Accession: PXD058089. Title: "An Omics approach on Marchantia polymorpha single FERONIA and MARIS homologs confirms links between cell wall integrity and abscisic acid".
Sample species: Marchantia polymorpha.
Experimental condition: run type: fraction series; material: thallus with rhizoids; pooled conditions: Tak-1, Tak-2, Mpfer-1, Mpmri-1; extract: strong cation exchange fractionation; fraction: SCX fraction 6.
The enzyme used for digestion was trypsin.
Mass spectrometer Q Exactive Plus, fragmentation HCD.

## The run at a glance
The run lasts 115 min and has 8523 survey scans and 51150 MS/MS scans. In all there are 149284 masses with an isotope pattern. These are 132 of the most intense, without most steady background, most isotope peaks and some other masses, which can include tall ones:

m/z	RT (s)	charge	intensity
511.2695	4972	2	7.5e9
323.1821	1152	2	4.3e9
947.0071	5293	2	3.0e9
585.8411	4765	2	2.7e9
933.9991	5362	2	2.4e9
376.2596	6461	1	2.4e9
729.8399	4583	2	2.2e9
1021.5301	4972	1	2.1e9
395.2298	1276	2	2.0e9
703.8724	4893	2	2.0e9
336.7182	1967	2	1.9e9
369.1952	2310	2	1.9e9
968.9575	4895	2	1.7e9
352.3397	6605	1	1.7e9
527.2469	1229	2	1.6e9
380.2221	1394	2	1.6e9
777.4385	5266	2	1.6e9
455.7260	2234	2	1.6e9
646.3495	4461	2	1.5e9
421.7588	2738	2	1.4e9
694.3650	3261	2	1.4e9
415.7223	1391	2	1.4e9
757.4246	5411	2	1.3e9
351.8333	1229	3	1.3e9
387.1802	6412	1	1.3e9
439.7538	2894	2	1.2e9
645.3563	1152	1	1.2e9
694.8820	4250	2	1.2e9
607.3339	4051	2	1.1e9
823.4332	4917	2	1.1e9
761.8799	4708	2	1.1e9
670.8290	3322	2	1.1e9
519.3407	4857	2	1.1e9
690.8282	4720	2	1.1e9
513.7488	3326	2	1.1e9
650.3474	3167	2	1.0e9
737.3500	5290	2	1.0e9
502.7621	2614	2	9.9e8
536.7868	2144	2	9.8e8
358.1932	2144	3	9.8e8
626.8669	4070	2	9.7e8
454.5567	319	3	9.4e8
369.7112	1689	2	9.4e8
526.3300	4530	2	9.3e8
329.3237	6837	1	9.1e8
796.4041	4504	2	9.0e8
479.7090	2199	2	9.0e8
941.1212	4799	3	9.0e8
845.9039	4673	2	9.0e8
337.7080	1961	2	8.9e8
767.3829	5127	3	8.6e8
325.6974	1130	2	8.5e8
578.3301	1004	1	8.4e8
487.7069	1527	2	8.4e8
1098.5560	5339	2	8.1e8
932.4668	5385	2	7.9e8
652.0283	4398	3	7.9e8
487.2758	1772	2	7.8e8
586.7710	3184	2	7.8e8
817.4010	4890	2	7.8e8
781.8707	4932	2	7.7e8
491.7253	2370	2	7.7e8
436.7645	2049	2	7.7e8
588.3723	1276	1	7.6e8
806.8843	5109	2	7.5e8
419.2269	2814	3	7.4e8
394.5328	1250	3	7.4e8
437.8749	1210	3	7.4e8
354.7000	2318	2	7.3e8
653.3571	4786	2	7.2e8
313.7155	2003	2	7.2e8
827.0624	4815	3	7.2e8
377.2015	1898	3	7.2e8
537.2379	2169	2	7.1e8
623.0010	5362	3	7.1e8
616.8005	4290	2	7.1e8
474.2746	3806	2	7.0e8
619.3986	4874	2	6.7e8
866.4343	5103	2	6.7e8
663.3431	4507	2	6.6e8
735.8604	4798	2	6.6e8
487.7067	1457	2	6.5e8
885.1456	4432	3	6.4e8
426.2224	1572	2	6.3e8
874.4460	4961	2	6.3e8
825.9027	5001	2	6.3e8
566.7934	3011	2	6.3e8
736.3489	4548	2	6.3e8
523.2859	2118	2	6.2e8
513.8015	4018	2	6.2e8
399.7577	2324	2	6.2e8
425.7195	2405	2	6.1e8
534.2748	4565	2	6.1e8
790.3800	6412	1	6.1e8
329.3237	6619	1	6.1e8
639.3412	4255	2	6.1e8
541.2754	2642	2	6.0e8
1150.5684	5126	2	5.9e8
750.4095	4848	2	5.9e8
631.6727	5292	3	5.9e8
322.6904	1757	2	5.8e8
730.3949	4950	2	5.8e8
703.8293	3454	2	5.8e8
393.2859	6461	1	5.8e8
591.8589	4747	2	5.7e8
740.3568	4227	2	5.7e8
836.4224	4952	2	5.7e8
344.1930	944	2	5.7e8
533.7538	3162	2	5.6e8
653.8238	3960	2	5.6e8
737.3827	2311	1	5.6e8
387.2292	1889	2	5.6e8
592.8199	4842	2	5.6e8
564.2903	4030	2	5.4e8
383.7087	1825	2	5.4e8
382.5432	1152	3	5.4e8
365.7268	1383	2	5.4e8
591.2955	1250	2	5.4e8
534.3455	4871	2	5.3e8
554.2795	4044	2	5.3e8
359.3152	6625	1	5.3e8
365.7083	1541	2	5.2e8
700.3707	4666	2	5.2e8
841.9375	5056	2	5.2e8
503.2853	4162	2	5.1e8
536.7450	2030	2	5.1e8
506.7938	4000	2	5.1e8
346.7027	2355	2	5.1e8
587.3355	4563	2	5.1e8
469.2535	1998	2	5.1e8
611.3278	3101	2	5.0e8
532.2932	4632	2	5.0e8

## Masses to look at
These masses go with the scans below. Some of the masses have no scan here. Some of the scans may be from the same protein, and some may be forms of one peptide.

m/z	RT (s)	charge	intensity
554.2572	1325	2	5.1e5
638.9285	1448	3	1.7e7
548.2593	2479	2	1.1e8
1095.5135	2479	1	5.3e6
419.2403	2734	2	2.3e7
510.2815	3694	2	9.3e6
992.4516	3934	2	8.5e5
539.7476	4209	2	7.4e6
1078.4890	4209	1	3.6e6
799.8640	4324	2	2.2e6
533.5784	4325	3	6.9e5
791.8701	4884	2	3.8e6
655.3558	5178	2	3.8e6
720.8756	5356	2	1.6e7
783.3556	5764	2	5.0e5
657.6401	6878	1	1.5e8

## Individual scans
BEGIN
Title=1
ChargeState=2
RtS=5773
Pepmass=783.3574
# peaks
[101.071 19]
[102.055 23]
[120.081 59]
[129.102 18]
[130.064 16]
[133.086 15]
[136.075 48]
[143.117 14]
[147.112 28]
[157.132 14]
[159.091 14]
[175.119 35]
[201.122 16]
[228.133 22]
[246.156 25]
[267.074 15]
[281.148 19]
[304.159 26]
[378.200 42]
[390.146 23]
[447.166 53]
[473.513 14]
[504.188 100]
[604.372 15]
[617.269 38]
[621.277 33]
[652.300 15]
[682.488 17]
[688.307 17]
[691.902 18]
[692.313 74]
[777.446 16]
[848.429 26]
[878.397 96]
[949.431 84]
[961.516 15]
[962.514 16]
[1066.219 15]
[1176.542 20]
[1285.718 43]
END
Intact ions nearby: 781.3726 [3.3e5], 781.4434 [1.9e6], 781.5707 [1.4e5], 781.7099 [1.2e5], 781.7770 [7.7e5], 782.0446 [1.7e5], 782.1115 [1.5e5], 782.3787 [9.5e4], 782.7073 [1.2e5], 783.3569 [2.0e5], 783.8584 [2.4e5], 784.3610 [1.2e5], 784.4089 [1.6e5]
Matched peaks: 175.119 is y1 +R | 304.159 is y2 +E | 621.277 is y5 +TTD | 692.313 is y6 +A | 878.397 is y7 +W | 949.431 is y8 +A | 1176.542 is y11 +GGL | 390.146 is b3 +C[+39.9949]FV | 447.166 is b4 +G | 504.188 is b5 +G | 617.269 is b6 +L | 688.307 is b7 +A | 228.133 is internal-GGL | 102.055 is imm E | 120.081 is imm F | 159.091 is imm W
Assignment: C[+39.9949]FVGGLAWATTDER (prob. 70%)

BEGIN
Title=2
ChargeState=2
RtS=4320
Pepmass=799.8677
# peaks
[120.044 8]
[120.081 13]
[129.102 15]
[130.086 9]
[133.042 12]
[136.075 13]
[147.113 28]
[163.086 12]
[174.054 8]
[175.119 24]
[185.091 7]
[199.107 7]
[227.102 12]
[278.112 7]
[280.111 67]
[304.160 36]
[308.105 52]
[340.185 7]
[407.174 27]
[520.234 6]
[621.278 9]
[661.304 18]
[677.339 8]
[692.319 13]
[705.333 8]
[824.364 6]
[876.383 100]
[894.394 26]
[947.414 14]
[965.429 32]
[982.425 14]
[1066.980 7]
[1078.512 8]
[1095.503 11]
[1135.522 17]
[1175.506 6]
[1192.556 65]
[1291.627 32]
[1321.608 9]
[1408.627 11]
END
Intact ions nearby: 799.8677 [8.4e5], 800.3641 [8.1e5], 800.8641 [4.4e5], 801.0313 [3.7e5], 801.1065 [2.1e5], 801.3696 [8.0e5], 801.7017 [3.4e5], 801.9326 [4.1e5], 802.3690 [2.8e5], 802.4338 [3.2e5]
Matched peaks: 175.119 is y1 +R | 304.160 is y2 +E | 520.234 is y4 +TD | 621.278 is y5 +T | 692.319 is y6 +A | 894.394 is y7 +W[+15.9949] | 965.429 is y8 +A | 1078.512 is y9 +L | 1192.556 is y11 +GG | 1291.627 is y12 +V | 308.105 is b2 +C[+57.0215]F | 407.174 is b3 +V | 705.333 is b7 | 876.383 is y7-H2O | 947.414 is y8-H2O | 133.042 is a1 | 280.111 is a2 | 677.339 is a7 | 120.081 is imm F
Assignment: C[+57.0215]FVGGLAW[+15.9949]ATTDER (prob. 90%)

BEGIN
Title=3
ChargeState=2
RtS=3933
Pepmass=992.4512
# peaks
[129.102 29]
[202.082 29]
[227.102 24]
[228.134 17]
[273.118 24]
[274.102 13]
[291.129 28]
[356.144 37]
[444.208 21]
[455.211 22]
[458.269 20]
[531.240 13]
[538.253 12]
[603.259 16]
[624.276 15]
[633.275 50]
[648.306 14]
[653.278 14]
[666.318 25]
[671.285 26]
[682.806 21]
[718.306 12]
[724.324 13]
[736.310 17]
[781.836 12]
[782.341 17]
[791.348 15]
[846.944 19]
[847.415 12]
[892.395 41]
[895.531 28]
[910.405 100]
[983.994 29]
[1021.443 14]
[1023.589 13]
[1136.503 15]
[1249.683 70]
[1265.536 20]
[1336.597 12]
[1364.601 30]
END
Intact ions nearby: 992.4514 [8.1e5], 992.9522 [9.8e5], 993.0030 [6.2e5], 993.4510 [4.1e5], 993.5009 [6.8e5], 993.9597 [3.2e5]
Matched peaks: 291.129 is y3 +NSA | 624.276 is b5 | 782.341 is b7 +AS | 910.405 is b8 +Q | 1136.503 is b10 +PE | 1265.536 is b11 +E | 633.275 is b11^2 | 1364.601 is b12 +V | 682.806 is b12^2 | 273.118 is y3-H2O | 274.102 is y3-NH3 | 603.259 is y6-NH3 | 892.395 is b8-H2O | 724.324 is b13-H2O^2 | 781.836 is b14-H2O^2 | 202.082 is internal-NS | 227.102 is internal-PE | 228.134 is internal-LN | 356.144 is internal-PEE | 444.208 is internal-TDLN | 455.211 is internal-PEEV | 671.285 is internal-PEEVTD
Assignment: M[+15.9949]PHLEASQPEEVTDLNSA (prob. 90%)
Looks chimeric with: EYKEDAPEGAPLLNPSVR, 2+, precursor 993.00. Ions: 458.269 is y4 | 736.310 is b6 | 895.531 is y8 | 1023.589 is y10 | 1249.683 is y12

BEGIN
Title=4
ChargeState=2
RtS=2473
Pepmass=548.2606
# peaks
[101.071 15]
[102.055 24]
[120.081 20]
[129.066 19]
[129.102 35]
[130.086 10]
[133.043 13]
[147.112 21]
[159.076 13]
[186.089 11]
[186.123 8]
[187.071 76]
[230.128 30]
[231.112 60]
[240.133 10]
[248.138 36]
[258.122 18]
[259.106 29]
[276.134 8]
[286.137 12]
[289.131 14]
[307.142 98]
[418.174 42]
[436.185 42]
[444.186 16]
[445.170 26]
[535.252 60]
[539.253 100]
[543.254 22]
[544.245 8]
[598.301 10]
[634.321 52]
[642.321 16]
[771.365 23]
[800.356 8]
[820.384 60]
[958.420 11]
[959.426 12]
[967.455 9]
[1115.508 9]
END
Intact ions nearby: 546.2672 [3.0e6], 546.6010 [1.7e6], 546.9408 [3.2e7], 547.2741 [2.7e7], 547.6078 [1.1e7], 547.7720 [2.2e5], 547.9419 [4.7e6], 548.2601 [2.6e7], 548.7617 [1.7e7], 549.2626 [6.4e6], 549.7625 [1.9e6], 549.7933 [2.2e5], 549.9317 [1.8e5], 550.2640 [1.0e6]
Matched peaks: 147.112 is y1 +K | 307.142 is y2 +C[+57.0215] | 436.185 is y3 +E | 535.252 is y4 +V | 634.321 is y5 +V | 820.384 is y7 +GE | 967.455 is y8 +F | 276.134 is b2 +QF | 129.102 is y1-H2O | 130.086 is y1-NH3 | 289.131 is y2-H2O | 418.174 is y3-H2O | 258.122 is b2-H2O | 259.106 is b2-NH3 | 444.186 is b4-H2O | 445.170 is b4-NH3 | 543.254 is b5-H2O | 642.321 is b6-H2O | 771.365 is b7-H2O | 101.071 is a1 | 248.138 is a2 | 539.253 is prec-H2O^2 | 159.076 is internal-GE-CO | 187.071 is internal-GE | 286.137 is internal-GEV | 102.055 is imm E | 120.081 is imm F | 133.043 is imm C(cam)
Assignment: QFGEVVEC[+57.0215]K (prob. 99%)

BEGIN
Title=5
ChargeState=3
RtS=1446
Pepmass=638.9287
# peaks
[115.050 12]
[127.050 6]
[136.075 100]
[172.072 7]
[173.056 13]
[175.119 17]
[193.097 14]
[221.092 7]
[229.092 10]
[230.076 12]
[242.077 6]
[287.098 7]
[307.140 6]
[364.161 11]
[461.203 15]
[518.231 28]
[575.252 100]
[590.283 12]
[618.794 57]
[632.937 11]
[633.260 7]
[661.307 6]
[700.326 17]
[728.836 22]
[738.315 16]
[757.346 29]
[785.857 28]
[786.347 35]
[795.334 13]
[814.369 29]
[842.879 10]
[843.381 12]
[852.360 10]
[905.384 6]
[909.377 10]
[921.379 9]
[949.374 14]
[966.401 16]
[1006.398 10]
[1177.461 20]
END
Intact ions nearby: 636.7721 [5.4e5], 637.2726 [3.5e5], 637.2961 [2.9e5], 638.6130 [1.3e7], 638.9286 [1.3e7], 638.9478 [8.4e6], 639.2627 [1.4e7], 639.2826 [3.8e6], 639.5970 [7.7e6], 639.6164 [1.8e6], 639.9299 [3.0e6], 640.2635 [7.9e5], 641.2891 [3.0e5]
Matched peaks: 175.119 is y1 +R | 518.231 is y6 | 575.252 is y7 +G | 738.315 is y8 +Y | 795.334 is y9 +G | 852.360 is y10 +G | 909.377 is y11 +G | 966.401 is y12 +G | 173.056 is b2 +DG | 230.076 is b3 +G | 949.374 is b10 | 1006.398 is b11 +G | 1177.461 is b14 +GGG | 921.379 is a10 | 115.050 is internal-GG | 172.072 is internal-GN | 193.097 is internal-GY-CO | 221.092 is internal-GY | 229.092 is internal-GGN | 287.098 is internal-N[+0.9840]GGG | 136.075 is imm Y
Assignment: DGGNRN[+0.9840]GGGYGGGGYGGGGGDR (prob. 80%); or DGGN[+0.9840]RNGGGYGGGGYGGGGGDR (prob. 10%)
Too few site-determining ions to place the modification firmly.

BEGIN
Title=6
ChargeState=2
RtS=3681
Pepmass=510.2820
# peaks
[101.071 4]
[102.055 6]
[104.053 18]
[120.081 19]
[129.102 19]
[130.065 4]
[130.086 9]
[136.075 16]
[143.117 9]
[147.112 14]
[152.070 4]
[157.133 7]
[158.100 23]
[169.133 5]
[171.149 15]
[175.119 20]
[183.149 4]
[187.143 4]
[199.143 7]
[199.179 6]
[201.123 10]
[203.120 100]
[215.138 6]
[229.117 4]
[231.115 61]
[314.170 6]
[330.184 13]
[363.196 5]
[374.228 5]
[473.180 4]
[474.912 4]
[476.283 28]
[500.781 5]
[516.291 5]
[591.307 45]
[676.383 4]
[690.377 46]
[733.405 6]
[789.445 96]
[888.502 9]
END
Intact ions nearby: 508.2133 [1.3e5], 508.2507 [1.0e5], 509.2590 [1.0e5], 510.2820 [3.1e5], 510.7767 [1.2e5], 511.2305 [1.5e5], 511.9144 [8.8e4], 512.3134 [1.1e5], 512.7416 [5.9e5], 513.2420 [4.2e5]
Matched peaks: 175.119 is y1 +R | 363.196 is y3 +ST | 476.283 is y4 +I | 591.307 is y5 +D | 690.377 is y6 +V | 789.445 is y7 +V | 231.115 is b2 +MV | 330.184 is b3 +V | 203.120 is a2 | 171.149 is internal-VV-CO | 199.143 is internal-VV | 201.123 is internal-IS | 229.117 is internal-DI | 314.170 is internal-VVD | 104.053 is imm M
Assignment: MVVVDISTR (prob. 99%)

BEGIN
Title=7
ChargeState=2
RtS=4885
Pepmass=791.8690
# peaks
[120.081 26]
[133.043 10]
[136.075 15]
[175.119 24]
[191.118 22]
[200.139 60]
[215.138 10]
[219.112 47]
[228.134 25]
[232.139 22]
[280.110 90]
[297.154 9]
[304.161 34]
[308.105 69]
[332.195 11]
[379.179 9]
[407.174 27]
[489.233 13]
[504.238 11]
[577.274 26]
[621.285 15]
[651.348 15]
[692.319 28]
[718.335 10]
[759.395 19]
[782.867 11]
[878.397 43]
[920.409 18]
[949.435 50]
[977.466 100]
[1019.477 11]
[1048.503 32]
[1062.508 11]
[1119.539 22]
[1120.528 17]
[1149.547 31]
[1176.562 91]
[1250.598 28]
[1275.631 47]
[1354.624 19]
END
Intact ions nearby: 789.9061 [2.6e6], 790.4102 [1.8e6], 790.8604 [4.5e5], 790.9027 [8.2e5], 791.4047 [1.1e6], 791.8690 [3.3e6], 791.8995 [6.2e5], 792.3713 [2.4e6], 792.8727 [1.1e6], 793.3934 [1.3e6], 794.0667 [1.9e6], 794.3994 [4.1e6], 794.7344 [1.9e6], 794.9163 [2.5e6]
Compared with scan 2, this peptide measures about 16.00 Da lighter. Recurring here: that scan's b2, b3, y1, y2, y5 and y6. Shifted by that mass: scan 2's y7 to 878.397, y8 to 949.435, y11 to 1176.562, y12 to 1275.631.
Matched peaks: 175.119 is y1 +R | 304.161 is y2 +E | 621.285 is y5 +TTD | 692.319 is y6 +A | 878.397 is y7 +W | 949.435 is y8 +A | 1119.539 is y10 +GL | 1176.562 is y11 +G | 1275.631 is y12 +V | 308.105 is b2 +C[+57.0215]F | 407.174 is b3 +V | 133.043 is a1 | 280.110 is a2 | 379.179 is a3 | 782.867 is prec-H2O^2 | 228.134 is internal-GGL | 120.081 is imm F
Assignment: C[+57.0215]FVGGLAWATTDER (prob. 99%)

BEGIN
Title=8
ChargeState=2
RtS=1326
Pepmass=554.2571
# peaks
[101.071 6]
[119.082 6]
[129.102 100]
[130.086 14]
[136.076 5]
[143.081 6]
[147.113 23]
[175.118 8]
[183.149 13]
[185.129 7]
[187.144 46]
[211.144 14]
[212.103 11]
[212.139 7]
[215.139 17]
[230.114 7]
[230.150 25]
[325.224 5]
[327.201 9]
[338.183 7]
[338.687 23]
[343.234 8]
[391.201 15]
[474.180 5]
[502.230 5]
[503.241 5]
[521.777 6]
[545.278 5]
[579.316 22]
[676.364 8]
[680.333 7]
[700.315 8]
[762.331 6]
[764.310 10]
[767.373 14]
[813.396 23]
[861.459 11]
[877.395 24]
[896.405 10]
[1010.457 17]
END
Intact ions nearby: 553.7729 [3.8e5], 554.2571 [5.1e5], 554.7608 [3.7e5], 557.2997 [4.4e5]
Matched peaks: 175.118 is y1 +R | 338.183 is y2 +Y | 680.333 is y5 +NVE | 767.373 is y6 +S | 896.405 is y7 +E | 1010.457 is y8 +N | 212.103 is b2 +PN | 136.076 is imm Y
Assignment: PNESNVEYR (prob. 90%)

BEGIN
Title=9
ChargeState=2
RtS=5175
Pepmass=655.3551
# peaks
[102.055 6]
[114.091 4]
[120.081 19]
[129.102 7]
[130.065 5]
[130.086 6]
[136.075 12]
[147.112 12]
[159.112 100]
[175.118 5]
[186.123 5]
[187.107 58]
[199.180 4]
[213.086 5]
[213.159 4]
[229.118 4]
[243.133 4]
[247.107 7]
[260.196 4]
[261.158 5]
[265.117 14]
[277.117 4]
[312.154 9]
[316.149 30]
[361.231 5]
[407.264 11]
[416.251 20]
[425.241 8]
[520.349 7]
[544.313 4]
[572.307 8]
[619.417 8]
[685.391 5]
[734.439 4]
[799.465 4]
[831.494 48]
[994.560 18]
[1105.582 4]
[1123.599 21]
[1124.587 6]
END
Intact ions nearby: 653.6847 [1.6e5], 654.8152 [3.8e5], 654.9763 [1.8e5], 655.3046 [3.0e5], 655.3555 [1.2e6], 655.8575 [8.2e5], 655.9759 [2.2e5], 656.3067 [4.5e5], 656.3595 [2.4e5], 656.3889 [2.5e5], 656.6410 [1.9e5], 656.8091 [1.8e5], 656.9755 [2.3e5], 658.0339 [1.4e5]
Matched peaks: 147.112 is y1 +K | 260.196 is y2 +L | 407.264 is y3 +F | 520.349 is y4 +L | 619.417 is y5 +V | 734.439 is y6 +D | 831.494 is y7 +P | 416.251 is y7^2 | 994.560 is y8 +Y | 1123.599 is y9 +E | 187.107 is b2 +SV | 316.149 is b3 +E | 129.102 is y1-H2O | 130.086 is y1-NH3 | 1105.582 is y9-H2O | 159.112 is a2 | 213.086 is internal-PD | 213.159 is internal-VL | 229.118 is internal-VE | 261.158 is internal-LF | 312.154 is internal-PDV | 425.241 is internal-PDVL | 572.307 is internal-PDVLF | 685.391 is internal-PDVLFL | 102.055 is imm E | 120.081 is imm F | 136.075 is imm Y
Assignment: SVEYPDVLFLK (prob. 99%)

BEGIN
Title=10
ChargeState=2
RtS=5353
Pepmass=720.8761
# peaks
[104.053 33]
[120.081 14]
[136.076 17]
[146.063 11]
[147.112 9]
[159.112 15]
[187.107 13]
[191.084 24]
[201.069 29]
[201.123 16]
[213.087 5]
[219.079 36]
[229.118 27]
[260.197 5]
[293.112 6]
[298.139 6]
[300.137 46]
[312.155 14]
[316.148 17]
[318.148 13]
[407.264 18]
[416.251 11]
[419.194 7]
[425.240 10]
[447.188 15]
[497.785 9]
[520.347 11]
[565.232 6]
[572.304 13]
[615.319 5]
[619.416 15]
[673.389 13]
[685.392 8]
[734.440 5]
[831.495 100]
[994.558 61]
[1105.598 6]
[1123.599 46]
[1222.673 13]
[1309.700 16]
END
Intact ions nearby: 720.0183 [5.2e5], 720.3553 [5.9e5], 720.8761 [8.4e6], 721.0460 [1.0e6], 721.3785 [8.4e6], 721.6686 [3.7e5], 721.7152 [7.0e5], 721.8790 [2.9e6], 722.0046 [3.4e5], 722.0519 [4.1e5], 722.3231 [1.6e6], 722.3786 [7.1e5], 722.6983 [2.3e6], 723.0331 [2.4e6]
Relative to scan 9, this peptide measures about 131.04 Da heavier. Recurring here: that scan's y3, y4, y5, y6, y7, y7^2, y8 and y9. Shifted by that mass: that scan's b2 to 318.148 (b3 here), b3 to 447.188 (b4 here).
Matched peaks: 147.112 is y1 +K | 260.197 is y2 +L | 407.264 is y3 +F | 520.347 is y4 +L | 619.416 is y5 +V | 734.440 is y6 +D | 831.495 is y7 +P | 416.251 is y7^2 | 994.558 is y8 +Y | 497.785 is y8^2 | 1123.599 is y9 +E | 1222.673 is y10 +V | 1309.700 is y11 +S | 219.079 is b2 +MS | 318.148 is b3 +V | 447.188 is b4 +E | 1105.598 is y9-H2O | 201.069 is b2-H2O | 300.137 is b3-H2O | 191.084 is a2 | 419.194 is a4 | 159.112 is internal-SV-CO | 187.107 is internal-SV | 201.123 is internal-VE-CO | 213.087 is internal-PD | 229.118 is internal-VE | 293.112 is internal-EY | 298.139 is internal-SVE-H2O | 312.155 is internal-PDV | 316.148 is internal-SVE | 425.240 is internal-PDVL | 572.304 is internal-PDVLF | 685.392 is internal-PDVLFL | 104.053 is imm M | 120.081 is imm F | 136.076 is imm Y
Assignment: MSVEYPDVLFLK (prob. 99%)

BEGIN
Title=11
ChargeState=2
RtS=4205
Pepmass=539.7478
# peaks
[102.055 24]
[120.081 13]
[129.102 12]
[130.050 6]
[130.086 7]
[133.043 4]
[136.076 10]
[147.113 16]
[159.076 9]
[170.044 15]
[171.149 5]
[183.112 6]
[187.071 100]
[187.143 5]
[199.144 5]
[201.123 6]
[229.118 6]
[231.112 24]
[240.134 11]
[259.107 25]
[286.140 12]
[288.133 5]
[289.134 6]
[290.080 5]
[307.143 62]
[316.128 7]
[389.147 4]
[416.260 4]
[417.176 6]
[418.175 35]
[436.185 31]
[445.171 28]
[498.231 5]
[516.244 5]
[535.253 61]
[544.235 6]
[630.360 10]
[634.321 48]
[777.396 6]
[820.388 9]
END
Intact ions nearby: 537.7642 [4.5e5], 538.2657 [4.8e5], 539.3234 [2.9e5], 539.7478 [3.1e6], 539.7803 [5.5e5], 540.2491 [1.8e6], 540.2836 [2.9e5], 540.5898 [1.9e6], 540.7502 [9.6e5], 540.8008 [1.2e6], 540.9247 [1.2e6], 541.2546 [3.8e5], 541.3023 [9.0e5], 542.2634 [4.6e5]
Against scan 4, the neutral mass is about 17.03 Da lighter. Recurring here: scan 4's y1, y2, y3, y4, y5 and y7. Moved by the same mass: that scan's b2 to 259.107.
Matched peaks: 147.113 is y1 +K | 307.143 is y2 +C[+57.0215] | 436.185 is y3 +E | 535.253 is y4 +V | 634.321 is y5 +V | 820.388 is y7 +GE | 259.107 is b2 +[-17.0265]-QF | 316.128 is b3 +G | 445.171 is b4 +E | 544.235 is b5 +V | 129.102 is y1-H2O | 130.086 is y1-NH3 | 289.134 is y2-H2O | 418.175 is y3-H2O | 231.112 is a2 | 288.133 is a3 | 417.176 is a4 | 516.244 is a5 | 159.076 is internal-GE-CO | 171.149 is internal-VV-CO | 187.071 is internal-GE | 199.144 is internal-VV | 201.123 is internal-EV-CO | 229.118 is internal-EV | 286.140 is internal-GEV | 290.080 is internal-EC[+57.0215] | 389.147 is internal-VEC[+57.0215] | 102.055 is imm E | 120.081 is imm F | 133.043 is imm C(cam)
Assignment: [-17.0265]-QFGEVVEC[+57.0215]K (prob. 99%)

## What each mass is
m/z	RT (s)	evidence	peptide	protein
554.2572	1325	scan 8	PNESNVEYR	RRM domain-containing protein (A0AAF6ARN9)
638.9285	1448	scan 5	DGGNRN[+0.9840]GGGYGGGGYGGGGGDR (site uncertain)	RRM domain-containing protein (A0AAF6ARN9)
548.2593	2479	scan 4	QFGEVVEC[+57.0215]K	RRM domain-containing protein (A0AAF6ARN9)
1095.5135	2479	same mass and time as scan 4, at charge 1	QFGEVVEC[+57.0215]K	RRM domain-containing protein (A0AAF6ARN9)
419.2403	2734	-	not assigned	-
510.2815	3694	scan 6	MVVVDISTR	Thioredoxin domain-containing protein (A0A176WNK5)
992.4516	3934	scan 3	M[+15.9949]PHLEASQPEEVTDLNSA	Hypervirulence associated protein TUDOR domain-containing protein (A0A176WF44)
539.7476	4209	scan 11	[-17.0265]-QFGEVVEC[+57.0215]K	RRM domain-containing protein (A0AAF6ARN9)
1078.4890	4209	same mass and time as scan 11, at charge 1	[-17.0265]-QFGEVVEC[+57.0215]K	RRM domain-containing protein (A0AAF6ARN9)
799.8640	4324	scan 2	C[+57.0215]FVGGLAW[+15.9949]ATTDER	RRM domain-containing protein (A0AAF6ARN9)
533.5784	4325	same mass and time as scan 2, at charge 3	C[+57.0215]FVGGLAW[+15.9949]ATTDER	RRM domain-containing protein (A0AAF6ARN9)
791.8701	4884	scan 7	C[+57.0215]FVGGLAWATTDER	RRM domain-containing protein (A0AAF6ARN9)
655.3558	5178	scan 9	SVEYPDVLFLK	Thioredoxin domain-containing protein (A0A176WNK5)
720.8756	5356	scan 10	MSVEYPDVLFLK	Thioredoxin domain-containing protein (A0A176WNK5)
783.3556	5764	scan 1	C[+39.9949]FVGGLAWATTDER (uncertain)	RRM domain-containing protein (A0AAF6ARN9), if the peptide is right
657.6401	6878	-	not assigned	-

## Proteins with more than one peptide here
- Scans 2, 4, 5, 7, 8 and 11: 4 peptides of RRM domain-containing protein (Mp_1g18780, A0AAF6ARN9). These scans cover residues 5-27, 34-42 and 130-151 of its 193 residues. Scan 1 may belong here too.
- Scans 6, 9 and 10: 3 peptides of Thioredoxin domain-containing protein (AXG93_2528s1030, A0A176WNK5). These scans cover residues 114-122 and 137-148 of its 209 residues.